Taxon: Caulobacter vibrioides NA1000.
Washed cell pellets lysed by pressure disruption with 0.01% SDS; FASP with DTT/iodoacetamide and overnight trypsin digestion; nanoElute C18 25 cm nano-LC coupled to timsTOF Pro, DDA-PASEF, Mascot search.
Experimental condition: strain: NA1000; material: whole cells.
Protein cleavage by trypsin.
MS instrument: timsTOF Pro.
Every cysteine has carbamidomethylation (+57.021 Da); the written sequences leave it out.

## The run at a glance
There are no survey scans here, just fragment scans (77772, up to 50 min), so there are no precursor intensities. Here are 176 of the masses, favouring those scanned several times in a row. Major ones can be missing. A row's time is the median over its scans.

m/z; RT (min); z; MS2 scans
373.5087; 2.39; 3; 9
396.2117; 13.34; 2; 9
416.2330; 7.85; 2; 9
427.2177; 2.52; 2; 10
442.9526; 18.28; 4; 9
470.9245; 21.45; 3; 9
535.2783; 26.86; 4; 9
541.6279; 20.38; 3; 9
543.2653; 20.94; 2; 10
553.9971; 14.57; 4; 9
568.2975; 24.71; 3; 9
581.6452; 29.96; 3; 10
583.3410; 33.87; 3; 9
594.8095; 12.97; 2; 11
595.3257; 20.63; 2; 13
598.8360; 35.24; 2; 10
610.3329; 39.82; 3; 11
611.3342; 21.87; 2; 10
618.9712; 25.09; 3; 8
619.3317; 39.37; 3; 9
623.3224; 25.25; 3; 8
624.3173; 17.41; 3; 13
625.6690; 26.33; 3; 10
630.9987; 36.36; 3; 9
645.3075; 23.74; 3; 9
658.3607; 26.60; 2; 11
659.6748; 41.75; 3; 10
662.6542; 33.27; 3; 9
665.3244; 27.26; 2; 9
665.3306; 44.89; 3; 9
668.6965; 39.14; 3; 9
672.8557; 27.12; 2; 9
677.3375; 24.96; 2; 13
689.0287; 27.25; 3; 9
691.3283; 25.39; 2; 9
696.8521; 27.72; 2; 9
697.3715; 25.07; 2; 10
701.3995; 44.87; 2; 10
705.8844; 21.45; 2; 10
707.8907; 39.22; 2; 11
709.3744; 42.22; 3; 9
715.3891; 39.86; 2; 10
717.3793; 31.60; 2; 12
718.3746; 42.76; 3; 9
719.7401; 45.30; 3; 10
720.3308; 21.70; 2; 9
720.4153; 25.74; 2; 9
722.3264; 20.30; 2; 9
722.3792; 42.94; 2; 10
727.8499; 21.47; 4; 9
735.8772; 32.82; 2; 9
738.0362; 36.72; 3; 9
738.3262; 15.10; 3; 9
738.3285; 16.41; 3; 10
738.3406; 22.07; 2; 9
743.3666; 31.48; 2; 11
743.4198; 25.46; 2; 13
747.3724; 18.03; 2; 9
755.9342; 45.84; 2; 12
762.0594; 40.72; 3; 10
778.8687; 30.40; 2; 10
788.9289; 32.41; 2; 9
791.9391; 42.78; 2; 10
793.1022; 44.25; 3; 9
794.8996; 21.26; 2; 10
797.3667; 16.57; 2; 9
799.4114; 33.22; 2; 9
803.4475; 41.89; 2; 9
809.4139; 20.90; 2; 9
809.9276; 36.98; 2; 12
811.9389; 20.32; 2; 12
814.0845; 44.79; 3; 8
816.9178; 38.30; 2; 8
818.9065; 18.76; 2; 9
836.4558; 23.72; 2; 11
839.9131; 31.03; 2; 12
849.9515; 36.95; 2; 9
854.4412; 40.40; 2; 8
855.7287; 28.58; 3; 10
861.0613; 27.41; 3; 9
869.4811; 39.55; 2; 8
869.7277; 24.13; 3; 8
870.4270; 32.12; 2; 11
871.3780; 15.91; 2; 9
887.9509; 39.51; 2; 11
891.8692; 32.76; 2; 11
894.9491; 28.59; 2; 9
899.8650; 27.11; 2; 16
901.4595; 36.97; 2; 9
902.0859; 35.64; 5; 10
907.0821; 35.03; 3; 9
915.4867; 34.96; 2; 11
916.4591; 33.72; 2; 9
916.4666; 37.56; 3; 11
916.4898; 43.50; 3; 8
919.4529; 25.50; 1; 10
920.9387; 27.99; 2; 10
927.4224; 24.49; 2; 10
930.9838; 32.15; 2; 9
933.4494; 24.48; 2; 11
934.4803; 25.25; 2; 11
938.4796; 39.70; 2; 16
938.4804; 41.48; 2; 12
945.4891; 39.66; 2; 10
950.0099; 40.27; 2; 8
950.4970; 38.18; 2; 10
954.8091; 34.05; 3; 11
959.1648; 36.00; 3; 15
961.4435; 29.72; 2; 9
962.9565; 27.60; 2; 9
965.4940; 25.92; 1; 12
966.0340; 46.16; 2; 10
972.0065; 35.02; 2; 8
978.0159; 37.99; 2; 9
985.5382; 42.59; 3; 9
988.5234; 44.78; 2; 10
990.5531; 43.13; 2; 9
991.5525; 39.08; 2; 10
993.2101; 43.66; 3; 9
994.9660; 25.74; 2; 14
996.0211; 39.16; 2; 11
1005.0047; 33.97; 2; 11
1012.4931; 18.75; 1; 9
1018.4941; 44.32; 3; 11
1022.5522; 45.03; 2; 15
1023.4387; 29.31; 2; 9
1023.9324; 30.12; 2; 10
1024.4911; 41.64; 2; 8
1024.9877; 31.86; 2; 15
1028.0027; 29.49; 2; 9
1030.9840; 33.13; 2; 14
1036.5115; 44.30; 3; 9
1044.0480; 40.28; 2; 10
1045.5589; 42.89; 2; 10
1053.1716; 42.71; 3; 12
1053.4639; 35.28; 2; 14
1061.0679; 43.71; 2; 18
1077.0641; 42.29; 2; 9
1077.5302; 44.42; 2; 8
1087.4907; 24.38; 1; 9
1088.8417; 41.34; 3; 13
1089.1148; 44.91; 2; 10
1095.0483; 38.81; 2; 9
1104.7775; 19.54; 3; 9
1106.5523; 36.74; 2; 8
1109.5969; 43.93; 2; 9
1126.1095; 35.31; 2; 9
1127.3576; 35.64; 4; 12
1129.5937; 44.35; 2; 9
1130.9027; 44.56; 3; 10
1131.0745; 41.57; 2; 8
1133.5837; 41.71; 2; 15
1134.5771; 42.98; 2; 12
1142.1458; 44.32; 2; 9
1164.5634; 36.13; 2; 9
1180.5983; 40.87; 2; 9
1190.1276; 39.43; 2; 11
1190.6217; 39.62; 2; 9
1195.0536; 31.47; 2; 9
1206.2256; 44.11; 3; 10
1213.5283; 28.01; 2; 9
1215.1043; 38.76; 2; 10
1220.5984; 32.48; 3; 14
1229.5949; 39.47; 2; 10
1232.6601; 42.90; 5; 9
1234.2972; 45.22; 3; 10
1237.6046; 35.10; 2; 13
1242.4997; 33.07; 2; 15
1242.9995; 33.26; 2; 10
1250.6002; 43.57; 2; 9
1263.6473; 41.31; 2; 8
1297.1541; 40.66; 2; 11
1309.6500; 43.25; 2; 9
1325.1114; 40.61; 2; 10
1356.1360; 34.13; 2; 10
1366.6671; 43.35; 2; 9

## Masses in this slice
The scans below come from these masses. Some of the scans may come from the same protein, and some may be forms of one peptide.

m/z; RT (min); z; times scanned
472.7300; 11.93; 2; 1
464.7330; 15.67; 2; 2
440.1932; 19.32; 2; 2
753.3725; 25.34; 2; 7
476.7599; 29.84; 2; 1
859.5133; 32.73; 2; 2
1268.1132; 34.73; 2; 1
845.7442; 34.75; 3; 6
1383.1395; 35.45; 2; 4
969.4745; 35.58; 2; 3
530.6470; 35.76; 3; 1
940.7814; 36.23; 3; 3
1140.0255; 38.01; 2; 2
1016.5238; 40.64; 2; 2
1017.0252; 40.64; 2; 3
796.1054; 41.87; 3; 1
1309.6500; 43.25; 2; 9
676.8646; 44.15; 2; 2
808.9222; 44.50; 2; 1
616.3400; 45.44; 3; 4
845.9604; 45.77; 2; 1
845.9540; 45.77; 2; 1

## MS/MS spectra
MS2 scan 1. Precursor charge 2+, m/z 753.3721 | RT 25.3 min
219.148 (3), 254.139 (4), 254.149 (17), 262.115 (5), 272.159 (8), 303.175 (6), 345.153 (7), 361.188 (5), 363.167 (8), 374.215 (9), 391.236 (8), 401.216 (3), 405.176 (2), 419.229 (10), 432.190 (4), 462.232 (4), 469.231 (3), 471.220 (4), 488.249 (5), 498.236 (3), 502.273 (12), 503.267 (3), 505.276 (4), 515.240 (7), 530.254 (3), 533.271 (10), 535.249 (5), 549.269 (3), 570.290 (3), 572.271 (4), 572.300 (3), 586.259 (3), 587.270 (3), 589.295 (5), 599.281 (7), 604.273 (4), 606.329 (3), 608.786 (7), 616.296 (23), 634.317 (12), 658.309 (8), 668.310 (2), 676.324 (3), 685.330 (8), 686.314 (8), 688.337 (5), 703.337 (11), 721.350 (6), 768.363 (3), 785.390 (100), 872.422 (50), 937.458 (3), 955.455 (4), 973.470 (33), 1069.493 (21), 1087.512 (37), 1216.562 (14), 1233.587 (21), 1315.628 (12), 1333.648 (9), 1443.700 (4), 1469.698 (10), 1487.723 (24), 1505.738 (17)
Proposed sequence: ATVFNTSPADQAQR (confidence 0.99)
Matched peaks:
219.148 3 ?
254.139 4 ?
254.149 17 b3-H2O
262.115 5 ?
272.159 8 b3
303.175 6 y2
345.153 7 int(FNT-H2O)
361.188 5 int(VFN)
363.167 8 int(FNT)
374.215 9 y3
391.236 8 a4
401.216 3 b4-H2O
405.176 2 ?
419.229 10 b4
432.190 4 ?
462.232 4 int(TVFN)
469.231 3 ?
471.220 4 ?
488.249 5 ?
498.236 3 ?
502.273 12 y4
503.267 3 ?
505.276 4 a5
515.240 7 ?
530.254 3 ?
533.271 10 b5
535.249 5 y10-H2O 2+
549.269 3 ?
570.290 3 ?
572.271 4 ?
572.300 3 ?
586.259 3 ?
587.270 3 ?
589.295 5 ?
599.281 7 ?
604.273 4 ?
606.329 3 ?
608.786 7 y11-H2O 2+
616.296 23 ?
634.317 12 b6
658.309 8 ?
668.310 2 ?
676.324 3 ?
685.330 8 ?
686.314 8 ?
688.337 5 y6
703.337 11 b7-H2O
721.350 6 b7
768.363 3 y7-NH3
785.390 100 y7
872.422 50 y8
937.458 3 ?
955.455 4 y9-H2O
973.470 33 y9
1069.493 21 y10-H2O
1087.512 37 y10
1216.562 14 y11-H2O
1233.587 21 ?
1315.628 12 y12-H2O
1333.648 9 y12
1443.700 4 ?
1469.698 10 ?
1487.723 24 ?
1505.738 17 prec

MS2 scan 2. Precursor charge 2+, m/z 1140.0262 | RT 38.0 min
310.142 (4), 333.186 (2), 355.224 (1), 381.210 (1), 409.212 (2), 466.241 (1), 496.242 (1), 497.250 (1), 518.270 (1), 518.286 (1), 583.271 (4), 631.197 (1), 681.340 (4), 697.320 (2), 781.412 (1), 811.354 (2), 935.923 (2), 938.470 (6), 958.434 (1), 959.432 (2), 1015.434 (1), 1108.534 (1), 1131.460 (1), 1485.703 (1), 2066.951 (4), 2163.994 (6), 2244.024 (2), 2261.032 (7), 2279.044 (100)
Proposed sequence: DPPVSSNNFGYYGSLYNATGR (confidence 0.99)
Matched peaks:
310.142 4 b3
333.186 2 y3
355.224 1 ?
381.210 1 ?
409.212 2 b4
466.241 1 ?
496.242 1 b5
497.250 1 ?
518.270 1 y5
518.286 1 ?
583.271 4 b6
631.197 1 ?
681.340 4 y6
697.320 2 b7
781.412 1 ?
811.354 2 b8
935.923 2 y17 2+
938.470 6 y9
958.434 1 b9
959.432 2 ?
1015.434 1 b10
1108.534 1 ?
1131.460 1 ?
1485.703 1 ?
2066.951 4 y19
2163.994 6 y20
2244.024 2 ?
2261.032 7 ?
2279.044 100 prec

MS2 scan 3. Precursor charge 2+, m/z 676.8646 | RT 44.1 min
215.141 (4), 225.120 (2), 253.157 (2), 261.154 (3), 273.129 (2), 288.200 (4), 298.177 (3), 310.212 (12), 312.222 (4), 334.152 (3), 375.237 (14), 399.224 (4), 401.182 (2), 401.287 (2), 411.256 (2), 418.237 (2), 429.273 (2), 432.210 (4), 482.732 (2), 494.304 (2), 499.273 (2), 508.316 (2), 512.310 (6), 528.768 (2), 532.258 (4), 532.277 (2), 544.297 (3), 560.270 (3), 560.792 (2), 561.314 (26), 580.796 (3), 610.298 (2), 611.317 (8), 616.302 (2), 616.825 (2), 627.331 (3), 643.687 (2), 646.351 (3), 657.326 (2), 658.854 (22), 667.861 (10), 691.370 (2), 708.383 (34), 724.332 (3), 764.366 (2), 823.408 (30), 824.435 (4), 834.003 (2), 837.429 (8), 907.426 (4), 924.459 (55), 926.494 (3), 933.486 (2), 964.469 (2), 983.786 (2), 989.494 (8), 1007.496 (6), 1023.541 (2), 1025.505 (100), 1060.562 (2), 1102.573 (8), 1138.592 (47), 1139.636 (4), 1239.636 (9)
Proposed sequence: LTLTTDFWSIR (confidence 0.99)
Matched peaks:
215.141 4 b2
225.120 2 ?
253.157 2 ?
261.154 3 ?
273.129 2 ?
288.200 4 y2
298.177 3 ?
310.212 12 b3-H2O
312.222 4 ?
334.152 3 ?
375.237 14 y3
399.224 4 ?
401.182 2 ?
401.287 2 ?
411.256 2 b4-H2O
418.237 2 ?
429.273 2 b4
432.210 4 ?
482.732 2 ?
494.304 2 ?
499.273 2 ?
508.316 2 ?
512.310 6 b5-H2O
528.768 2 ?
532.258 4 ?
532.277 2 ?
544.297 3 ?
560.270 3 ?
560.792 2 y9-H2O 2+
561.314 26 y4
580.796 3 ?
610.298 2 ?
611.317 8 y10-H2O 2+
616.302 2 ?
616.825 2 ?
627.331 3 b6-H2O
643.687 2 ?
646.351 3 ?
657.326 2 ?
658.854 22 ?
667.861 10 prec-H2O 2+
691.370 2 ?
708.383 34 y5
724.332 3 ?
764.366 2 ?
823.408 30 y6
824.435 4 ?
834.003 2 ?
837.429 8 ?
907.426 4 y7-NH3
924.459 55 y7
926.494 3 ?
933.486 2 ?
964.469 2 ?
983.786 2 ?
989.494 8 ?
1007.496 6 y8-H2O
1023.541 2 ?
1025.505 100 y8
1060.562 2 ?
1102.573 8 ?
1138.592 47 y9
1139.636 4 ?
1239.636 9 y10

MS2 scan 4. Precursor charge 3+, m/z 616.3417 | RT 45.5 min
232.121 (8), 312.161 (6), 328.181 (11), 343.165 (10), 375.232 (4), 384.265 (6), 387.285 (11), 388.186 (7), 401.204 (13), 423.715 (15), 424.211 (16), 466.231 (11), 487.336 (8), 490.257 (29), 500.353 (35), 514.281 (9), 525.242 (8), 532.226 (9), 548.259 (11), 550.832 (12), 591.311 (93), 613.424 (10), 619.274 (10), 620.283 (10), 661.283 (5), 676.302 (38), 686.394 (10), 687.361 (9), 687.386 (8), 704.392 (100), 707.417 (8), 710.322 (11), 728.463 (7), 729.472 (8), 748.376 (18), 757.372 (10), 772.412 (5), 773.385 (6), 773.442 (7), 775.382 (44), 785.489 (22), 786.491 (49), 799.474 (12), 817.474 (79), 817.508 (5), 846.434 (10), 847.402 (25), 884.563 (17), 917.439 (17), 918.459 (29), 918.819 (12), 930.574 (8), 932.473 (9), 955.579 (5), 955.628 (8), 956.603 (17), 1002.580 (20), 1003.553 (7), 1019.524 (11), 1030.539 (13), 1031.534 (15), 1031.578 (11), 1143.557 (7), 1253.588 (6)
Proposed sequence: RFEDAGVAALIITDISR (confidence 0.99)
Matched peaks:
232.121 8 ?
312.161 6 ?
328.181 11 ?
343.165 10 ?
375.232 4 y3
384.265 6 ?
387.285 11 ?
388.186 7 b7 2+
401.204 13 ?
423.715 15 b8 2+
424.211 16 ?
466.231 11 ?
487.336 8 ?
490.257 29 y4
500.353 35 ?
514.281 9 ?
525.242 8 ?
532.226 9 ?
548.259 11 ?
550.832 12 ?
591.311 93 y5
613.424 10 ?
619.274 10 b5
620.283 10 ?
661.283 5 ?
676.302 38 b6
686.394 10 y6-H2O
687.361 9 y6-NH3
687.386 8 ?
704.392 100 y6
707.417 8 ?
710.322 11 ?
728.463 7 ?
729.472 8 ?
748.376 18 ?
757.372 10 b7-H2O
772.412 5 y15 2+
773.385 6 ?
773.442 7 ?
775.382 44 b7
785.489 22 ?
786.491 49 ?
799.474 12 y7-H2O
817.474 79 y7
817.508 5 ?
846.434 10 ?
847.402 25 ?
884.563 17 ?
917.439 17 b9
918.459 29 ?
918.819 12 ?
930.574 8 y8
932.473 9 ?
955.579 5 ?
955.628 8 ?
956.603 17 ?
1002.580 20 ?
1003.553 7 ?
1019.524 11 ?
1030.539 13 b10
1031.534 15 b10 iso1
1031.578 11 ?
1143.557 7 ?
1253.588 6 ?

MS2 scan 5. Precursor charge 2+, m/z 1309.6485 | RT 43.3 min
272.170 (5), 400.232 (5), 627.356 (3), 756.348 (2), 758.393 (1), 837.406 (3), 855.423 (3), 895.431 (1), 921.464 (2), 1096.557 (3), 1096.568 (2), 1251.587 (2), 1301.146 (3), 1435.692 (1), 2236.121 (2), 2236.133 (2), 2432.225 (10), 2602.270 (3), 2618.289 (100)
Proposed sequence: DAPVGTNTVGAISAINDTYMNLQPR (confidence 0.99)
Matched peaks:
272.170 5 y2
400.232 5 y3
627.356 3 y5
756.348 2 b8
758.393 1 y6
837.406 3 b9-H2O
855.423 3 b9
895.431 1 b10-NH3
921.464 2 y7
1096.557 3 ?
1096.568 2 b12
1251.587 2 y10
1301.146 3 prec-NH3 2+
1435.692 1 y12
2236.121 2 y21
2236.133 2 ?
2432.225 10 y23
2602.270 3 ?
2618.289 100 prec

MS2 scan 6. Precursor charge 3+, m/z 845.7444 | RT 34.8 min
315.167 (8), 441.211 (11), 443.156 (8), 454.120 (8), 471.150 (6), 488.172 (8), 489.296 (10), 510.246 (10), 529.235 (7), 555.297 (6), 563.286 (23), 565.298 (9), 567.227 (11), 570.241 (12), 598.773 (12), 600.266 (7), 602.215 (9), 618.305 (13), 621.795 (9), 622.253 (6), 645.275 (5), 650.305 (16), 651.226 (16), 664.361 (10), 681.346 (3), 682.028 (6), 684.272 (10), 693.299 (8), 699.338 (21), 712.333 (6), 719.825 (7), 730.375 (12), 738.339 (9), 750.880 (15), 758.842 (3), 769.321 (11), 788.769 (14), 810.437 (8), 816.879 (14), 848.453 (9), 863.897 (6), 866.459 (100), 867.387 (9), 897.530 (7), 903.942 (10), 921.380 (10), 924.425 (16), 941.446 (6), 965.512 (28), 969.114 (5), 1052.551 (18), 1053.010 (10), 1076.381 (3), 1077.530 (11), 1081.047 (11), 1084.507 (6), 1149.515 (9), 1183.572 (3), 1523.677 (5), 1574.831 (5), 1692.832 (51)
Proposed sequence: SGNDNLKPEEVDNASVGFVYQPR (confidence 0.90)
Matched peaks:
315.167 8 int(ASVG)
441.211 11 ?
443.156 8 ?
454.120 8 ?
471.150 6 b5-NH3
488.172 8 b5
489.296 10 ?
510.246 10 ?
529.235 7 ?
555.297 6 ?
563.286 23 y4
565.298 9 ?
567.227 11 ?
570.241 12 int(PEEVD)
598.773 12 ?
600.266 7 ?
602.215 9 ?
618.305 13 ?
621.795 9 ?
622.253 6 ?
645.275 5 ?
650.305 16 ?
651.226 16 ?
664.361 10 ?
681.346 3 ?
682.028 6 ?
684.272 10 ?
693.299 8 ?
699.338 21 ?
712.333 6 b7-NH3
719.825 7 ?
730.375 12 ?
738.339 9 ?
750.880 15 ?
758.842 3 ?
769.321 11 ?
788.769 14 ?
810.437 8 ?
816.879 14 ?
848.453 9 ?
863.897 6 b17 2+
866.459 100 y7
867.387 9 ?
897.530 7 ?
903.942 10 y16 2+
921.380 10 ?
924.425 16 ?
941.446 6 ?
965.512 28 y8
969.114 5 ?
1052.551 18 y9
1053.010 10 ?
1076.381 3 ?
1077.530 11 ?
1081.047 11 ?
1084.507 6 b10
1149.515 9 ?
1183.572 3 b11
1523.677 5 ?
1574.831 5 ?
1692.832 51 ?

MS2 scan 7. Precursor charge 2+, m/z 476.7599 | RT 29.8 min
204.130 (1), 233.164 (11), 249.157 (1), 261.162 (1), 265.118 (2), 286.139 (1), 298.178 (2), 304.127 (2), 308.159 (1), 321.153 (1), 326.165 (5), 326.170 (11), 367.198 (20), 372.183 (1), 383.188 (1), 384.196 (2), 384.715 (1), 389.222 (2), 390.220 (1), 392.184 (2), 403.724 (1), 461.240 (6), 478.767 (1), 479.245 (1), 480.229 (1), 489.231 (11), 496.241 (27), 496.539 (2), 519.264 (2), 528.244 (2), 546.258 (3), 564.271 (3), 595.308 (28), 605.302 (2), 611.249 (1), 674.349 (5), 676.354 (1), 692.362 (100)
Proposed sequence: FIPVEYGK (confidence 0.99)
Matched peaks:
204.130 1 ?
233.164 11 a2
249.157 1 ?
261.162 1 b2
265.118 2 ?
286.139 1 ?
298.178 2 ?
304.127 2 ?
308.159 1 int(PVE-H2O)
321.153 1 ?
326.165 5 ?
326.170 11 int(PVE)
367.198 20 y3
372.183 1 ?
383.188 1 ?
384.196 2 ?
384.715 1 ?
389.222 2 ?
390.220 1 ?
392.184 2 int(VEY)
403.724 1 ?
461.240 6 ?
478.767 1 ?
479.245 1 ?
480.229 1 ?
489.231 11 int(PVEY)
496.241 27 y4
496.539 2 ?
519.264 2 ?
528.244 2 ?
546.258 3 int(PVEYG)
564.271 3 ?
595.308 28 y5
605.302 2 ?
611.249 1 ?
674.349 5 y6-H2O
676.354 1 ?
692.362 100 y6

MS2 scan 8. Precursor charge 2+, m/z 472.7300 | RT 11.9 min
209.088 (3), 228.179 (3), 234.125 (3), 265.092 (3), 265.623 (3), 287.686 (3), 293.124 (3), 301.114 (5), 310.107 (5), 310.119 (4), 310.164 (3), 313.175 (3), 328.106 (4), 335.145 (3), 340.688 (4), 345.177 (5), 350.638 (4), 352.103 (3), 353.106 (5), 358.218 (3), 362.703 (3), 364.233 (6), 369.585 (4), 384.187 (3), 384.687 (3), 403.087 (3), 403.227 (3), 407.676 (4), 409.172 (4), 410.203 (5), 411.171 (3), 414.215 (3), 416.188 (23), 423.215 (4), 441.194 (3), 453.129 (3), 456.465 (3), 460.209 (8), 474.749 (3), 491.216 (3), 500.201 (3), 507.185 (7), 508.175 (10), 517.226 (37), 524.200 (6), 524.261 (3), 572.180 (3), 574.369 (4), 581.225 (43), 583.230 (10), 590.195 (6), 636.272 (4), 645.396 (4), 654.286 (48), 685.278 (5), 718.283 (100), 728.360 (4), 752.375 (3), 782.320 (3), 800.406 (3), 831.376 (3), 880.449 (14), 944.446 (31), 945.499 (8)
Proposed sequence: LLHGDM(ox)DK (confidence 0.99)
Matched peaks:
209.088 3 ?
228.179 3 ?
234.125 3 ?
265.092 3 ?
265.623 3 ?
287.686 3 ?
293.124 3 ?
301.114 5 ?
310.107 5 ?
310.119 4 ?
310.164 3 ?
313.175 3 ?
328.106 4 ?
335.145 3 ?
340.688 4 ?
345.177 5 y3-CH4SO
350.638 4 y6-H2O 2+
352.103 3 ?
353.106 5 ?
358.218 3 ?
362.703 3 ?
364.233 6 b3
369.585 4 ?
384.187 3 y7-CH4SO 2+
384.687 3 ?
403.087 3 ?
403.227 3 ?
407.676 4 y7-NH3 2+
409.172 4 y3
410.203 5 ?
411.171 3 ?
414.215 3 ?
416.188 23 y7 2+
423.215 4 ?
441.194 3 ?
453.129 3 ?
456.465 3 ?
460.209 8 ?
474.749 3 ?
491.216 3 ?
500.201 3 ?
507.185 7 y4-NH3
508.175 10 ?
517.226 37 y5-CH4SO
524.200 6 y4
524.261 3 ?
572.180 3 ?
574.369 4 ?
581.225 43 y5
583.230 10 ?
590.195 6 ?
636.272 4 ?
645.396 4 ?
654.286 48 y6-CH4SO
685.278 5 ?
718.283 100 y6
728.360 4 ?
752.375 3 ?
782.320 3 ?
800.406 3 ?
831.376 3 y7
880.449 14 ?
944.446 31 prec
945.499 8 ?

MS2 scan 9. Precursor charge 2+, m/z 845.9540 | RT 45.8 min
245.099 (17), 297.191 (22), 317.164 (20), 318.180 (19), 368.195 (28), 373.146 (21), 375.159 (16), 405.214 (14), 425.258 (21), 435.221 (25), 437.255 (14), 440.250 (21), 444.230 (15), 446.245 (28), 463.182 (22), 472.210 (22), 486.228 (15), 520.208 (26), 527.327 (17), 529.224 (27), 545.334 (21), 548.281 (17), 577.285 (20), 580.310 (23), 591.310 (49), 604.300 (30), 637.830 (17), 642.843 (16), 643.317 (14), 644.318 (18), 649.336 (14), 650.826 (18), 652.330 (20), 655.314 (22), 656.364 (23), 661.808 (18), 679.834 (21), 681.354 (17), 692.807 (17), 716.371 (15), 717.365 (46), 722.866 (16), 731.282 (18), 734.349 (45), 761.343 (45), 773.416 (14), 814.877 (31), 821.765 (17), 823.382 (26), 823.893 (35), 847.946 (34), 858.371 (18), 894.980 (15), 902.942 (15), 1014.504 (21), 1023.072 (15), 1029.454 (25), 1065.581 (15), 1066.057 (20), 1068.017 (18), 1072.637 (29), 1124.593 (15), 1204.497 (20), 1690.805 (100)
Proposed sequence: FEDAGVAALIITDISR (confidence 0.90)
Matched peaks:
245.099 17 ?
297.191 22 ?
317.164 20 ?
318.180 19 ?
368.195 28 ?
373.146 21 ?
375.159 16 ?
405.214 14 ?
425.258 21 ?
435.221 25 ?
437.255 14 ?
440.250 21 ?
444.230 15 ?
446.245 28 ?
463.182 22 b4
472.210 22 ?
486.228 15 ?
520.208 26 b5
527.327 17 ?
529.224 27 ?
545.334 21 ?
548.281 17 ?
577.285 20 ?
580.310 23 ?
591.310 49 y5
604.300 30 ?
637.830 17 ?
642.843 16 ?
643.317 14 ?
644.318 18 ?
649.336 14 ?
650.826 18 ?
652.330 20 ?
655.314 22 ?
656.364 23 ?
661.808 18 ?
679.834 21 ?
681.354 17 ?
692.807 17 ?
716.371 15 ?
717.365 46 ?
722.866 16 ?
731.282 18 ?
734.349 45 ?
761.343 45 b8
773.416 14 ?
814.877 31 ?
821.765 17 ?
823.382 26 ?
823.893 35 ?
847.946 34 ?
858.371 18 ?
894.980 15 ?
902.942 15 ?
1014.504 21 ?
1023.072 15 ?
1029.454 25 ?
1065.581 15 ?
1066.057 20 ?
1068.017 18 ?
1072.637 29 y10
1124.593 15 ?
1204.497 20 ?
1690.805 100 ?

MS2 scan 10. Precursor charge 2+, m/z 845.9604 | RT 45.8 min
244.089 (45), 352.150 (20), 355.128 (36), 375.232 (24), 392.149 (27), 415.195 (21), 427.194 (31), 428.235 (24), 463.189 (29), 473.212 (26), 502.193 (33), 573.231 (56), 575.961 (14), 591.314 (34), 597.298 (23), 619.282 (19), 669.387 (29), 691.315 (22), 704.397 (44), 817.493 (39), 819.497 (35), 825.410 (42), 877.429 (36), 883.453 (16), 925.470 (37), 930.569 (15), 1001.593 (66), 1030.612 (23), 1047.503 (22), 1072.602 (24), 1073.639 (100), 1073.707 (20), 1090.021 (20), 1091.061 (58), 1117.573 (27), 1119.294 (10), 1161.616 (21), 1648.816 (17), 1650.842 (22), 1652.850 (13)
Relative to scan 4, the neutral mass is about 156.10 Da lighter. Recurring here: that scan's y3, y5, y6, y7 and y8. Shifted by that mass: scan 4's b5 to 463.189 (b4 here), b7 to 619.282 (b6 here).
Proposed sequence: FEDAGVAALIITDISR (confidence 0.99)
Matched peaks:
244.089 45 ?
352.150 20 ?
355.128 36 ?
375.232 24 y3
392.149 27 b3
415.195 21 ?
427.194 31 ?
428.235 24 ?
463.189 29 b4
473.212 26 ?
502.193 33 b5-H2O
573.231 56 ?
575.961 14 ?
591.314 34 y5
597.298 23 ?
619.282 19 b6
669.387 29 ?
691.315 22 ?
704.397 44 y6
817.493 39 y7
819.497 35 ?
825.410 42 ?
877.429 36 ?
883.453 16 ?
925.470 37 ?
930.569 15 y8
1001.593 66 y9
1030.612 23 ?
1047.503 22 ?
1072.602 24 ?
1073.639 100 ?
1073.707 20 ?
1090.021 20 ?
1091.061 58 ?
1117.573 27 ?
1119.294 10 ?
1161.616 21 ?
1648.816 17 ?
1650.842 22 ?
1652.850 13 ?

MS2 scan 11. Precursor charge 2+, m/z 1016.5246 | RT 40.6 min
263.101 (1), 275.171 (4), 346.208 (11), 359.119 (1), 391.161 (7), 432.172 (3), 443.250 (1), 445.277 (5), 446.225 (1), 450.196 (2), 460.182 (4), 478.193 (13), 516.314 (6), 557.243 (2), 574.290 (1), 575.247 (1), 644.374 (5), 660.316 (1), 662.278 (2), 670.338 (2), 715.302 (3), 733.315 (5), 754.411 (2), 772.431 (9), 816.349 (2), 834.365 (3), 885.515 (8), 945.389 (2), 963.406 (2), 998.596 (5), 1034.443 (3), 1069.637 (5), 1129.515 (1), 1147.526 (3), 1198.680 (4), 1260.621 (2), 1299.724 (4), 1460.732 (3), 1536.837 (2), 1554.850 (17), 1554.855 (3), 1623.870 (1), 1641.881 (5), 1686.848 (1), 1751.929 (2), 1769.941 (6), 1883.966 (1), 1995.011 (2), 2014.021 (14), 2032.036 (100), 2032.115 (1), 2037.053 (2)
Proposed sequence: FDQSPSATEALLQQAVAAGK (confidence 0.99)
Matched peaks:
263.101 1 b2
275.171 4 y3
346.208 11 y4
359.119 1 ?
391.161 7 b3
432.172 3 ?
443.250 1 ?
445.277 5 y5
446.225 1 ?
450.196 2 a4
460.182 4 b4-H2O
478.193 13 b4
516.314 6 y6
557.243 2 ?
574.290 1 ?
575.247 1 b5
644.374 5 y7
660.316 1 ?
662.278 2 b6
670.338 2 ?
715.302 3 b7-H2O
733.315 5 b7
754.411 2 ?
772.431 9 y8
816.349 2 b8-H2O
834.365 3 b8
885.515 8 y9
945.389 2 b9-H2O
963.406 2 b9
998.596 5 y10
1034.443 3 b10
1069.637 5 y11
1129.515 1 b11-H2O
1147.526 3 b11
1198.680 4 y12
1260.621 2 b12
1299.724 4 y13
1460.732 3 ?
1536.837 2 y16-H2O
1554.850 17 y16
1554.855 3 ?
1623.870 1 y17-H2O
1641.881 5 y17
1686.848 1 b16
1751.929 2 y18-H2O
1769.941 6 y18
1883.966 1 ?
1995.011 2 ?
2014.021 14 ?
2032.036 100 prec
2032.115 1 ?
2037.053 2 ?

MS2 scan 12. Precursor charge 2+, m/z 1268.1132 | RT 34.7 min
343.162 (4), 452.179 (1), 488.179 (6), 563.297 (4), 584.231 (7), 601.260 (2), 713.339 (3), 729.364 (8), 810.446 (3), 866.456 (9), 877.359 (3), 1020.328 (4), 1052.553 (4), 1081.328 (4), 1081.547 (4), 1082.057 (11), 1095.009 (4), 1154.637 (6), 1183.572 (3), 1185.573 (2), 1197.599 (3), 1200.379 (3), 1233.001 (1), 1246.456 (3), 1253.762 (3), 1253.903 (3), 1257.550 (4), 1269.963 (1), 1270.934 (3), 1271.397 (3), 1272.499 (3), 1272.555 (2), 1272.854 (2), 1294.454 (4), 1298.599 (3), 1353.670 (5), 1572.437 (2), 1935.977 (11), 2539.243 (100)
Same neutral mass as scan 6, at another charge and at about the same time. Recurring here: scan 6's b5, b11, y4, y7 and y9.
Proposed sequence: SGNDNLKPEEVDNASVGFVYQPR (confidence 0.90)
Matched peaks:
343.162 4 int(DNL)
452.179 1 ?
488.179 6 b5
563.297 4 y4
584.231 7 b6-NH3
601.260 2 b6
713.339 3 ?
729.364 8 b7
810.446 3 ?
866.456 9 y7
877.359 3 ?
1020.328 4 ?
1052.553 4 y9
1081.328 4 ?
1081.547 4 y19 2+
1082.057 11 ?
1095.009 4 ?
1154.637 6 ?
1183.572 3 b11
1185.573 2 ?
1197.599 3 ?
1200.379 3 ?
1233.001 1 ?
1246.456 3 ?
1253.762 3 ?
1253.903 3 ?
1257.550 4 ?
1269.963 1 ?
1270.934 3 ?
1271.397 3 ?
1272.499 3 ?
1272.555 2 ?
1272.854 2 ?
1294.454 4 ?
1298.599 3 b12
1353.670 5 ?
1572.437 2 ?
1935.977 11 ?
2539.243 100 ?

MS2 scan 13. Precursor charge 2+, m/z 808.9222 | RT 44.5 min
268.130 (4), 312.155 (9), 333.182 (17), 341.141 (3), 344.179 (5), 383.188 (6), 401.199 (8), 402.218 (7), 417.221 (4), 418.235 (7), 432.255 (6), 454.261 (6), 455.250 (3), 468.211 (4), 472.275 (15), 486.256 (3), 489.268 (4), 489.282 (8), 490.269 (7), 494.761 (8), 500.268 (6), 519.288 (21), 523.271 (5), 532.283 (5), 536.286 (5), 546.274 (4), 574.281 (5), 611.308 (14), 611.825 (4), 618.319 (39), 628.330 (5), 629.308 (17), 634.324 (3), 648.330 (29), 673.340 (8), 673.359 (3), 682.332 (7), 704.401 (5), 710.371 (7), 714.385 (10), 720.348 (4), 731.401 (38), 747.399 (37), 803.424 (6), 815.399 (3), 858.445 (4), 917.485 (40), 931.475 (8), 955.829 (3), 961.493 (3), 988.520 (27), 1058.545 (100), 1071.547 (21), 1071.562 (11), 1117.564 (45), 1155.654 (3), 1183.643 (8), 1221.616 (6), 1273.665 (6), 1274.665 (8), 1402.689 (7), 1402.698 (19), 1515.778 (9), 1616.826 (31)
Proposed sequence: TLEGVEAWIEAGVSR (confidence 0.99)
Matched peaks:
268.130 4 ?
312.155 9 ?
333.182 17 ?
341.141 3 ?
344.179 5 b3
383.188 6 b4-H2O
401.199 8 b4
402.218 7 ?
417.221 4 ?
418.235 7 y4
432.255 6 ?
454.261 6 ?
455.250 3 ?
468.211 4 ?
472.275 15 a5
486.256 3 y9-NH3 2+
489.268 4 ?
489.282 8 y5
490.269 7 ?
494.761 8 y9 2+
500.268 6 b5
519.288 21 ?
523.271 5 ?
532.283 5 ?
536.286 5 ?
546.274 4 ?
574.281 5 ?
611.308 14 b6-H2O
611.825 4 ?
618.319 39 y6
628.330 5 y12-H2O 2+
629.308 17 b6
634.324 3 ?
648.330 29 ?
673.340 8 ?
673.359 3 ?
682.332 7 b7-H2O
704.401 5 ?
710.371 7 ?
714.385 10 y7-NH3
720.348 4 ?
731.401 38 y7
747.399 37 ?
803.424 6 ?
815.399 3 ?
858.445 4 ?
917.485 40 y8
931.475 8 ?
955.829 3 ?
961.493 3 ?
988.520 27 y9
1058.545 100 ?
1071.547 21 ?
1071.562 11 ?
1117.564 45 y10
1155.654 3 ?
1183.643 8 ?
1221.616 6 ?
1273.665 6 y12
1274.665 8 y12 iso1
1402.689 7 ?
1402.698 19 y13
1515.778 9 y14
1616.826 31 prec
Likely co-fragmented peptide: IEGATFLAQGTLYPDVVESVSAR [z=3] - 432.255 (y4), 519.288 (y5), 648.330 (y6), 747.399 (y7), 803.424 (b8), 961.493 (y9), 1058.545 (y10), 1221.616 (y11)

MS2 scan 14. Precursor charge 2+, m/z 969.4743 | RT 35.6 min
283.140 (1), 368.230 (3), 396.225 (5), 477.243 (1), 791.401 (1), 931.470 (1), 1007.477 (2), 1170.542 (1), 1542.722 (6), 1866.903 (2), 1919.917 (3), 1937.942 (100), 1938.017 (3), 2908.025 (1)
Proposed sequence: APNLPQFYSEGASVSNTR (confidence 0.90)
Matched peaks:
283.140 1 b3
368.230 3 a4
396.225 5 b4
477.243 1 y4
791.401 1 y8
931.470 1 b8
1007.477 2 y10
1170.542 1 y11
1542.722 6 y14
1866.903 2 y17
1919.917 3 ?
1937.942 100 prec
1938.017 3 ?
2908.025 1 ?

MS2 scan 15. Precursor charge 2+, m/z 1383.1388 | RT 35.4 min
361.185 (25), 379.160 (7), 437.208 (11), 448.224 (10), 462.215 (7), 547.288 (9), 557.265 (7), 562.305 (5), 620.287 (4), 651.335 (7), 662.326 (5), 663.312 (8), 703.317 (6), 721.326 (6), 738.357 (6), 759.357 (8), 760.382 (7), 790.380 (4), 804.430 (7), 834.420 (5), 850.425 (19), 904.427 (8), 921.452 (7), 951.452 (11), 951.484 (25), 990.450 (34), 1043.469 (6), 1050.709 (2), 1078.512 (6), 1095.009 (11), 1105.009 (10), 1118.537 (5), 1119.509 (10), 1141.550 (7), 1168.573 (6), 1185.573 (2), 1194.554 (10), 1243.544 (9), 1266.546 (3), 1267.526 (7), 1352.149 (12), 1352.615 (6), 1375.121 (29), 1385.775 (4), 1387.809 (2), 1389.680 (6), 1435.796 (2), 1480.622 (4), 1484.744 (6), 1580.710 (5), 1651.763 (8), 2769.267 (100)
Proposed sequence: YTNTVTGLTYATDVM(ox)GASGSPDVSADR (confidence 0.90)
Matched peaks:
361.185 25 y3
379.160 7 b3
437.208 11 ?
448.224 10 y4
462.215 7 ?
547.288 9 y5
557.265 7 ?
562.305 5 ?
620.287 4 ?
651.335 7 ?
662.326 5 b6-H2O
663.312 8 ?
703.317 6 ?
721.326 6 ?
738.357 6 ?
759.357 8 y7
760.382 7 ?
790.380 4 ?
804.430 7 ?
834.420 5 ?
850.425 19 b8
904.427 8 ?
921.452 7 ?
951.452 11 ?
951.484 25 b9
990.450 34 y10
1043.469 6 y21 2+
1050.709 2 ?
1078.512 6 ?
1095.009 11 ?
1105.009 10 ?
1118.537 5 ?
1119.509 10 ?
1141.550 7 ?
1168.573 6 b11-NH3
1185.573 2 b11
1194.554 10 ?
1243.544 9 ?
1266.546 3 ?
1267.526 7 ?
1352.149 12 ?
1352.615 6 ?
1375.121 29 ?
1385.775 4 ?
1387.809 2 ?
1389.680 6 ?
1435.796 2 ?
1480.622 4 ?
1484.744 6 ?
1580.710 5 y16
1651.763 8 ?
2769.267 100 ?

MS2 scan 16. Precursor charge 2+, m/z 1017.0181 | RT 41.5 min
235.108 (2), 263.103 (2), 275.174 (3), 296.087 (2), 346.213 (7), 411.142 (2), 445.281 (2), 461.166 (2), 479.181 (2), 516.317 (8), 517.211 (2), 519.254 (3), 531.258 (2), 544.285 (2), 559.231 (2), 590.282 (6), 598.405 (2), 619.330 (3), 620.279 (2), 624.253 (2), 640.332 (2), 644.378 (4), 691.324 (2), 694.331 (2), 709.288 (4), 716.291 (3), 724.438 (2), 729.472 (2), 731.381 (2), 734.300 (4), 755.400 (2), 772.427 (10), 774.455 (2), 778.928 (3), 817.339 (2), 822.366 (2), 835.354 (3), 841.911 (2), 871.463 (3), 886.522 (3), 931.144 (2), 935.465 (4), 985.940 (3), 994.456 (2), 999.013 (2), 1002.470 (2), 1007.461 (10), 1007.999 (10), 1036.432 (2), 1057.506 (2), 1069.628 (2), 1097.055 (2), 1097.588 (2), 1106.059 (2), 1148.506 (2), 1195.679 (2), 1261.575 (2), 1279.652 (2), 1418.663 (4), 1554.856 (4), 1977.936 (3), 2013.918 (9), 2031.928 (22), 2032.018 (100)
Compared with scan 11, the neutral mass is about 0.99 Da heavier. The peaks in common include scan 11's y3, y4, y5, y6, y7, y8, y11 and y16. Moved by the same mass: that scan's b4 to 479.181, b7 to 734.300, b8 to 835.354, b11 to 1148.506.
Proposed sequence: FDQ(deam)SPSATEALLQQAVAAGK (confidence 0.95)
Matched peaks:
235.108 2 a2
263.103 2 b2
275.174 3 y3
296.087 2 ?
346.213 7 y4
411.142 2 ?
445.281 2 y5
461.166 2 b4-H2O
479.181 2 b4
516.317 8 y6
517.211 2 ?
519.254 3 ?
531.258 2 ?
544.285 2 ?
559.231 2 ?
590.282 6 ?
598.405 2 ?
619.330 3 ?
620.279 2 ?
624.253 2 ?
640.332 2 ?
644.378 4 y7
691.324 2 ?
694.331 2 ?
709.288 4 ?
716.291 3 b7-H2O
724.438 2 ?
729.472 2 ?
731.381 2 ?
734.300 4 b7
755.400 2 y8-NH3
772.427 10 y8
774.455 2 ?
778.928 3 ?
817.339 2 b8-H2O
822.366 2 ?
835.354 3 b8
841.911 2 ?
871.463 3 ?
886.522 3 ?
931.144 2 ?
935.465 4 ?
985.940 3 ?
994.456 2 ?
999.013 2 ?
1002.470 2 ?
1007.461 10 ?
1007.999 10 prec-H2O 2+
1036.432 2 ?
1057.506 2 ?
1069.628 2 y11
1097.055 2 ?
1097.588 2 ?
1106.059 2 ?
1148.506 2 b11
1195.679 2 ?
1261.575 2 b12
1279.652 2 ?
1418.663 4 ?
1554.856 4 y16
1977.936 3 ?
2013.918 9 ?
2031.928 22 ?
2032.018 100 ?

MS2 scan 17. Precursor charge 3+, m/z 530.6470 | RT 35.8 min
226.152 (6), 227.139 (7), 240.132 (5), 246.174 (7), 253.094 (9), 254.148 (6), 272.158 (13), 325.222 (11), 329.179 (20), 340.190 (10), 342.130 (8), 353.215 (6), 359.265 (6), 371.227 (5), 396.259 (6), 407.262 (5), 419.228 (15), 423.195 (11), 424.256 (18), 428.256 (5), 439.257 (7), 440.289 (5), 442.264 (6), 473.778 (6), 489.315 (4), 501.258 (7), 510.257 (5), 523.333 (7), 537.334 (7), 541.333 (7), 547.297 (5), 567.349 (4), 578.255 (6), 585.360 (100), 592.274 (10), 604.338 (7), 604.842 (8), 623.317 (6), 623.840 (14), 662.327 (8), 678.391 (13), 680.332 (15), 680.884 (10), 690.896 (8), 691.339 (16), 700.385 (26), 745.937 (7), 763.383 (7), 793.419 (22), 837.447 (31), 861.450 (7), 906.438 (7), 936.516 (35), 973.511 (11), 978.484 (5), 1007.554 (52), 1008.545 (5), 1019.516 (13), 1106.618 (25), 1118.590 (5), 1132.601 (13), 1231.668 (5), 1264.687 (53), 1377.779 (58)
Proposed sequence: VILGTVAVHDPELVK (confidence 0.99)
Matched peaks:
226.152 6 ?
227.139 7 ?
240.132 5 ?
246.174 7 ?
253.094 9 int(HD)
254.148 6 int(LGT-H2O)
272.158 13 int(LGT)
325.222 11 ?
329.179 20 ?
340.190 10 ?
342.130 8 int(DPE)
353.215 6 ?
359.265 6 y3
371.227 5 int(LGTV)
396.259 6 ?
407.262 5 ?
419.228 15 y7 2+
423.195 11 ?
424.256 18 ?
428.256 5 ?
439.257 7 int(PELV)
440.289 5 ?
442.264 6 ?
473.778 6 ?
489.315 4 ?
501.258 7 ?
510.257 5 ?
523.333 7 ?
537.334 7 ?
541.333 7 ?
547.297 5 ?
567.349 4 y5-H2O
578.255 6 ?
585.360 100 y5
592.274 10 ?
604.338 7 y11 2+
604.842 8 y11 2+ iso1
623.317 6 ?
623.840 14 y12-H2O 2+
662.327 8 ?
678.391 13 ?
680.332 15 ?
680.884 10 y13-NH3 2+
690.896 8 ?
691.339 16 ?
700.385 26 y6
745.937 7 y14 2+
763.383 7 ?
793.419 22 ?
837.447 31 y7
861.450 7 ?
906.438 7 ?
936.516 35 y8
973.511 11 ?
978.484 5 ?
1007.554 52 y9
1008.545 5 ?
1019.516 13 ?
1106.618 25 y10
1118.590 5 ?
1132.601 13 ?
1231.668 5 b12
1264.687 53 y12
1377.779 58 y13

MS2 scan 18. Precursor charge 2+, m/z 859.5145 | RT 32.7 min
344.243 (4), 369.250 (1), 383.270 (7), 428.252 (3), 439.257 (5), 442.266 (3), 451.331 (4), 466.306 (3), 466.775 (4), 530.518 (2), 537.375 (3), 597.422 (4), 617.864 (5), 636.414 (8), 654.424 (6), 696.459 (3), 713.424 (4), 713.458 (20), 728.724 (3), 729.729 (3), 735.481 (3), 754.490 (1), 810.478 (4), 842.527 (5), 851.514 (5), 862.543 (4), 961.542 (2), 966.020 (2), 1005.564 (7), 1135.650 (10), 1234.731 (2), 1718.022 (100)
Against scan 17, this peptide measures about 128.10 Da heavier. Shifted by that mass: that scan's y5 to 713.458 (y6 here), y9 to 1135.650 (y10 here), y10 to 1234.731 (y11 here).
Proposed sequence: VILGTVAVHDPELVKK (confidence 0.90)
Matched peaks:
344.243 4 ?
369.250 1 ?
383.270 7 b4
428.252 3 ?
439.257 5 int(PELV)
442.266 3 ?
451.331 4 ?
466.306 3 b5-H2O
466.775 4 ?
530.518 2 ?
537.375 3 ?
597.422 4 ?
617.864 5 y11 2+
636.414 8 b7-H2O
654.424 6 b7
696.459 3 ?
713.424 4 ?
713.458 20 y6
728.724 3 ?
729.729 3 ?
735.481 3 b8-H2O
754.490 1 ?
810.478 4 y7-H2O
842.527 5 ?
851.514 5 ?
862.543 4 ?
961.542 2 ?
966.020 2 ?
1005.564 7 b10
1135.650 10 y10
1234.731 2 y11
1718.022 100 prec

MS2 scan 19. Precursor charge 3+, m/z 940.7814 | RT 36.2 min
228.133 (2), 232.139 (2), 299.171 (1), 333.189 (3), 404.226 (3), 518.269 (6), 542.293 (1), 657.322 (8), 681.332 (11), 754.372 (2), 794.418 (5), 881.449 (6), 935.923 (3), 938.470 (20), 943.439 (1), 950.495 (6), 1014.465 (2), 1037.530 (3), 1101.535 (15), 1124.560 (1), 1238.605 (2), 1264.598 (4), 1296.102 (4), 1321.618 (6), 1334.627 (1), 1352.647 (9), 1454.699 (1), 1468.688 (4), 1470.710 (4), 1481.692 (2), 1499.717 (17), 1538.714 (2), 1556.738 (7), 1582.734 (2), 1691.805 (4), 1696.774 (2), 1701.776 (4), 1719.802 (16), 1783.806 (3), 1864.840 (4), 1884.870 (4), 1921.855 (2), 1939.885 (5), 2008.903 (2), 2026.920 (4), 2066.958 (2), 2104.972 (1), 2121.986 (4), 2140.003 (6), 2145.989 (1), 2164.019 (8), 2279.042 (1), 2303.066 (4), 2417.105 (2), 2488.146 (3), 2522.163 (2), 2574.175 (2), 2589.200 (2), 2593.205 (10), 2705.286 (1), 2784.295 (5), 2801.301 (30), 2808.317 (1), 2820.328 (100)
Relative to scan 2, the neutral mass is about 541.28 Da heavier. The peaks in common include scan 2's y3, y5, y6, y9, y17 2+, y19 and y20. Shifted by that mass: that scan's b4 to 950.495 (b9 here), b5 to 1037.530 (b10 here), b6 to 1124.560 (b11 here), b7 to 1238.605 (b12 here), b8 to 1352.647 (b13 here).
Proposed sequence: NIADKDPPVSSNNFGYYGSLYNATGR (confidence 0.99)
Matched peaks:
228.133 2 b2
232.139 2 y2
299.171 1 b3
333.189 3 y3
404.226 3 y4
518.269 6 y5
542.293 1 b5
657.322 8 b6
681.332 11 y6
754.372 2 b7
794.418 5 y7
881.449 6 y8
935.923 3 y17 2+
938.470 20 y9
943.439 1 ?
950.495 6 b9
1014.465 2 ?
1037.530 3 b10
1101.535 15 y10
1124.560 1 b11
1238.605 2 b12
1264.598 4 y11
1296.102 4 ?
1321.618 6 y12
1334.627 1 b13-H2O
1352.647 9 b13
1454.699 1 ?
1468.688 4 y13
1470.710 4 ?
1481.692 2 b14-H2O
1499.717 17 b14
1538.714 2 b15-H2O
1556.738 7 b15
1582.734 2 y14
1691.805 4 a16
1696.774 2 y15
1701.776 4 b16-H2O
1719.802 16 b16
1783.806 3 y16
1864.840 4 b17-H2O
1884.870 4 ?
1921.855 2 ?
1939.885 5 b18
2008.903 2 b19-H2O
2026.920 4 b19
2066.958 2 y19
2104.972 1 ?
2121.986 4 b20-H2O
2140.003 6 b20
2145.989 1 y20-H2O
2164.019 8 y20
2279.042 1 y21
2303.066 4 b21
2417.105 2 b22
2488.146 3 b23
2522.163 2 y23
2574.175 2 ?
2589.200 2 b24
2593.205 10 y24
2705.286 1 ?
2784.295 5 ?
2801.301 30 ?
2808.317 1 ?
2820.328 100 prec

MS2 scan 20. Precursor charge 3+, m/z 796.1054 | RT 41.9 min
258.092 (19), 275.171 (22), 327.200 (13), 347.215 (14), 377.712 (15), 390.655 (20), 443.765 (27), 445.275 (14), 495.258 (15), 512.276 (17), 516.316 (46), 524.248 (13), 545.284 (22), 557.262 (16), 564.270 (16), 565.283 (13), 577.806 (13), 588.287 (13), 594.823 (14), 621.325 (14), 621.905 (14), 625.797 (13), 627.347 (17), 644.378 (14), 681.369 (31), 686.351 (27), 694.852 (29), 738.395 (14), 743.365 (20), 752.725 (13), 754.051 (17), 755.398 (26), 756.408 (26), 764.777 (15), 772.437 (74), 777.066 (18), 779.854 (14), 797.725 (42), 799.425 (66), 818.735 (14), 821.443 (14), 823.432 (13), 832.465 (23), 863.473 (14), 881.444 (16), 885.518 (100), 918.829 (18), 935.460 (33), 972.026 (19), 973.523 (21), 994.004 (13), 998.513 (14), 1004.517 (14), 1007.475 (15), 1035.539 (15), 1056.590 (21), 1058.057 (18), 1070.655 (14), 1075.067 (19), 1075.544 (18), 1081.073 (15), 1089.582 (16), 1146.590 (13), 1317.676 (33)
Relative to scan 11, the neutral mass is about 354.26 Da heavier. Recurring here: that scan's y3, y5, y6, y7, y8 and y9. Moved by the same mass: scan 11's b4 to 832.465 (b7 here), b9 to 1317.676 (b12 here).
Proposed sequence: LLKFDQSPSATEALLQQAVAAGK (confidence 0.99)
Matched peaks:
258.092 19 ?
275.171 22 y3
327.200 13 ?
347.215 14 ?
377.712 15 ?
390.655 20 ?
443.765 27 ?
445.275 14 y5
495.258 15 ?
512.276 17 ?
516.316 46 y6
524.248 13 ?
545.284 22 ?
557.262 16 int(PSATEA)
564.270 16 ?
565.283 13 ?
577.806 13 ?
588.287 13 ?
594.823 14 b11 2+
621.325 14 ?
621.905 14 ?
625.797 13 ?
627.347 17 y7-NH3
644.378 14 y7
681.369 31 ?
686.351 27 b13-NH3 2+
694.852 29 b13 2+
738.395 14 ?
743.365 20 ?
752.725 13 ?
754.051 17 ?
755.398 26 y8-NH3
756.408 26 ?
764.777 15 ?
772.437 74 y8
777.066 18 ?
779.854 14 ?
797.725 42 ?
799.425 66 b15-NH3 2+
818.735 14 ?
821.443 14 y17 2+
823.432 13 ?
832.465 23 b7
863.473 14 b16-NH3 2+
881.444 16 ?
885.518 100 y9
918.829 18 ?
935.460 33 ?
972.026 19 ?
973.523 21 ?
994.004 13 ?
998.513 14 b9-H2O
1004.517 14 ?
1007.475 15 ?
1035.539 15 ?
1056.590 21 b20 2+
1058.057 18 ?
1070.655 14 ?
1075.067 19 ?
1075.544 18 ?
1081.073 15 ?
1089.582 16 ?
1146.590 13 ?
1317.676 33 b12

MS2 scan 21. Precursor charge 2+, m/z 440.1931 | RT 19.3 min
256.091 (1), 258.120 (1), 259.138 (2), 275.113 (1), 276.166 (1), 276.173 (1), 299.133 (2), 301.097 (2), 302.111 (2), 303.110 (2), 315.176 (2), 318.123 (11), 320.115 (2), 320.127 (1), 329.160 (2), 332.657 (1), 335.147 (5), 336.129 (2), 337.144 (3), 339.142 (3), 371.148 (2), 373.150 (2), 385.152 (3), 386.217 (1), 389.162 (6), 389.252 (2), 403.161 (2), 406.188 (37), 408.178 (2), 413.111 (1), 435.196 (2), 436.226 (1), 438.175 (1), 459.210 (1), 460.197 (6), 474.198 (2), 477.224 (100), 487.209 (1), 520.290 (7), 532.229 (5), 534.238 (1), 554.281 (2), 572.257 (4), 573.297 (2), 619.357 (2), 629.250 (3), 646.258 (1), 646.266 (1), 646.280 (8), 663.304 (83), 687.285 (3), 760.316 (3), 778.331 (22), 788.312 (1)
Proposed sequence: TDWAACR (confidence 0.99)
Matched peaks:
256.091 1 ?
258.120 1 ?
259.138 2 ?
275.113 1 ?
276.166 1 ?
276.173 1 ?
299.133 2 ?
301.097 2 ?
302.111 2 int(DW)
303.110 2 int(AAC)
315.176 2 ?
318.123 11 y2-NH3
320.115 2 ?
320.127 1 ?
329.160 2 int(WAA)
332.657 1 ?
335.147 5 y2
336.129 2 ?
337.144 3 ?
339.142 3 ?
371.148 2 ?
373.150 2 int(DWA)
385.152 3 b3-H2O
386.217 1 ?
389.162 6 y3-NH3
389.252 2 ?
403.161 2 b3
406.188 37 y3
408.178 2 ?
413.111 1 ?
435.196 2 ?
436.226 1 ?
438.175 1 ?
459.210 1 y4-H2O
460.197 6 y4-NH3
474.198 2 b4
477.224 100 y4
487.209 1 ?
520.290 7 ?
532.229 5 ?
534.238 1 ?
554.281 2 ?
572.257 4 ?
573.297 2 ?
619.357 2 ?
629.250 3 ?
646.258 1 ?
646.266 1 ?
646.280 8 y5-NH3
663.304 83 y5
687.285 3 ?
760.316 3 y6-H2O
778.331 22 y6
788.312 1 ?

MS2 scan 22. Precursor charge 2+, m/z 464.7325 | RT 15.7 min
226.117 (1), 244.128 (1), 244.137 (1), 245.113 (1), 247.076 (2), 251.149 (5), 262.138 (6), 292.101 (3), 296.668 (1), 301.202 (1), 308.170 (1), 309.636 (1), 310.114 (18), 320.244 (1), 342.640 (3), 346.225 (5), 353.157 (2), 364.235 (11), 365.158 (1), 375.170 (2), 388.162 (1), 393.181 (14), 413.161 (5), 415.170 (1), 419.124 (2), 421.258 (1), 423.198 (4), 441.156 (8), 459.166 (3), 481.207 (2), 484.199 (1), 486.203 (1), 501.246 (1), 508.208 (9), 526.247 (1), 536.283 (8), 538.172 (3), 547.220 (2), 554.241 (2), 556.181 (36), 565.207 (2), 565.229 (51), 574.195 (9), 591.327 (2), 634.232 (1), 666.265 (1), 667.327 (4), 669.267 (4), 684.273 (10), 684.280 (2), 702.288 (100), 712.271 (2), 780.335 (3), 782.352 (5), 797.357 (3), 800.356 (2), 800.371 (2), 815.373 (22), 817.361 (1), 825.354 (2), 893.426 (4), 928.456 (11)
Compared with scan 8, this peptide measures about 16.00 Da lighter. Recurring here: scan 8's b3. Moved by the same mass: scan 8's y3 to 393.181, y4 to 508.208, y5 to 565.229, y6 to 702.288, y7 to 815.373.
Proposed sequence: LLHGDMDK (confidence 0.99)
Matched peaks:
226.117 1 ?
244.128 1 y2-H2O
244.137 1 ?
245.113 1 y2-NH3
247.076 2 int(DM)
251.149 5 int(LH)
262.138 6 y2
292.101 3 ?
296.668 1 ?
301.202 1 ?
308.170 1 int(LHG)
309.636 1 ?
310.114 18 int(HGD)
320.244 1 ?
342.640 3 y6-H2O 2+
346.225 5 b3-H2O
353.157 2 ?
364.235 11 b3
365.158 1 ?
375.170 2 y3-H2O
388.162 1 ?
393.181 14 y3
413.161 5 ?
415.170 1 ?
419.124 2 int(GDMD)
421.258 1 b4
423.198 4 int(LHGD)
441.156 8 int(HGDM)
459.166 3 ?
481.207 2 ?
484.199 1 ?
486.203 1 ?
501.246 1 ?
508.208 9 y4
526.247 1 ?
536.283 8 b5
538.172 3 ?
547.220 2 y5-H2O
554.241 2 ?
556.181 36 ?
565.207 2 ?
565.229 51 y5
574.195 9 ?
591.327 2 ?
634.232 1 ?
666.265 1 ?
667.327 4 b6
669.267 4 ?
684.273 10 ?
684.280 2 y6-H2O
702.288 100 y6
712.271 2 ?
780.335 3 ?
782.352 5 b7
797.357 3 y7-H2O
800.356 2 ?
800.371 2 ?
815.373 22 y7
817.361 1 ?
825.354 2 ?
893.426 4 ?
928.456 11 prec

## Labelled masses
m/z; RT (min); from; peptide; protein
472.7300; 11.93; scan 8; LLHGDM(ox)DK; hisA
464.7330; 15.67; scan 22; LLHGDMDK; hisA
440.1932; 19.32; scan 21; TDWAACR; TonB-dependent outer membrane receptor (A0A0H3C8G9)
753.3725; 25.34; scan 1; ATVFNTSPADQAQR; hisA
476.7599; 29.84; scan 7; FIPVEYGK; TonB-dependent outer membrane receptor (A0A0H3C8G9)
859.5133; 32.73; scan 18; VILGTVAVHDPELVKK; hisA
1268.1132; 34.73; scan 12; SGNDNLKPEEVDNASVGFVYQPR; TonB-dependent outer membrane receptor (A0A0H3C8G9)
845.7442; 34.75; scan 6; SGNDNLKPEEVDNASVGFVYQPR; TonB-dependent outer membrane receptor (A0A0H3C8G9)
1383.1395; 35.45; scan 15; YTNTVTGLTYATDVM(ox)GASGSPDVSADR; TonB-dependent outer membrane receptor (A0A0H3C8G9)
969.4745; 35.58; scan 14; APNLPQFYSEGASVSNTR; TonB-dependent outer membrane receptor (A0A0H3C8G9)
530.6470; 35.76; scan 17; VILGTVAVHDPELVK; hisA
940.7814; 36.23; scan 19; NIADKDPPVSSNNFGYYGSLYNATGR; TonB-dependent outer membrane receptor (A0A0H3C8G9)
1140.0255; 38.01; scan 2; DPPVSSNNFGYYGSLYNATGR; TonB-dependent outer membrane receptor (A0A0H3C8G9)
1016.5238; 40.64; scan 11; FDQSPSATEALLQQAVAAGK; TonB-dependent outer membrane receptor (A0A0H3C8G9)
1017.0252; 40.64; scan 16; FDQ(deam)SPSATEALLQQAVAAGK; TonB-dependent outer membrane receptor (A0A0H3C8G9)
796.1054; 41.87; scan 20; LLKFDQSPSATEALLQQAVAAGK; TonB-dependent outer membrane receptor (A0A0H3C8G9)
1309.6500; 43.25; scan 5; DAPVGTNTVGAISAINDTYMNLQPR; TonB-dependent outer membrane receptor (A0A0H3C8G9)
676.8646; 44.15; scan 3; LTLTTDFWSIR; TonB-dependent outer membrane receptor (A0A0H3C8G9)
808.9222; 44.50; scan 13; TLEGVEAWIEAGVSR; hisA
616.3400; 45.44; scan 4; RFEDAGVAALIITDISR; hisA
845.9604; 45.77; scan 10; FEDAGVAALIITDISR; hisA
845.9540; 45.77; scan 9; FEDAGVAALIITDISR; hisA

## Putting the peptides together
- Scans 1, 4, 8, 9, 10, 13, 17, 18 and 22: 7 peptides of 1-(5-phosphoribosyl)-5-[(5-phosphoribosylamino)methylideneamino] imidazole-4-carboxamide isomerase (hisA, Q9A230). These scans cover residues 17-38, 85-115 and 154-170 of its 241 residues.
- Scans 2, 3, 5, 6, 7, 11, 12, 14, 15, 16, 19, 20 and 21: 11 peptides of TonB-dependent outer membrane receptor (CCNA_01034, A0A0H3C8G9). These scans cover residues 679-705, 775-799, 818-859, 892-916, 946-968 and 1059-1084 of its 1094 residues.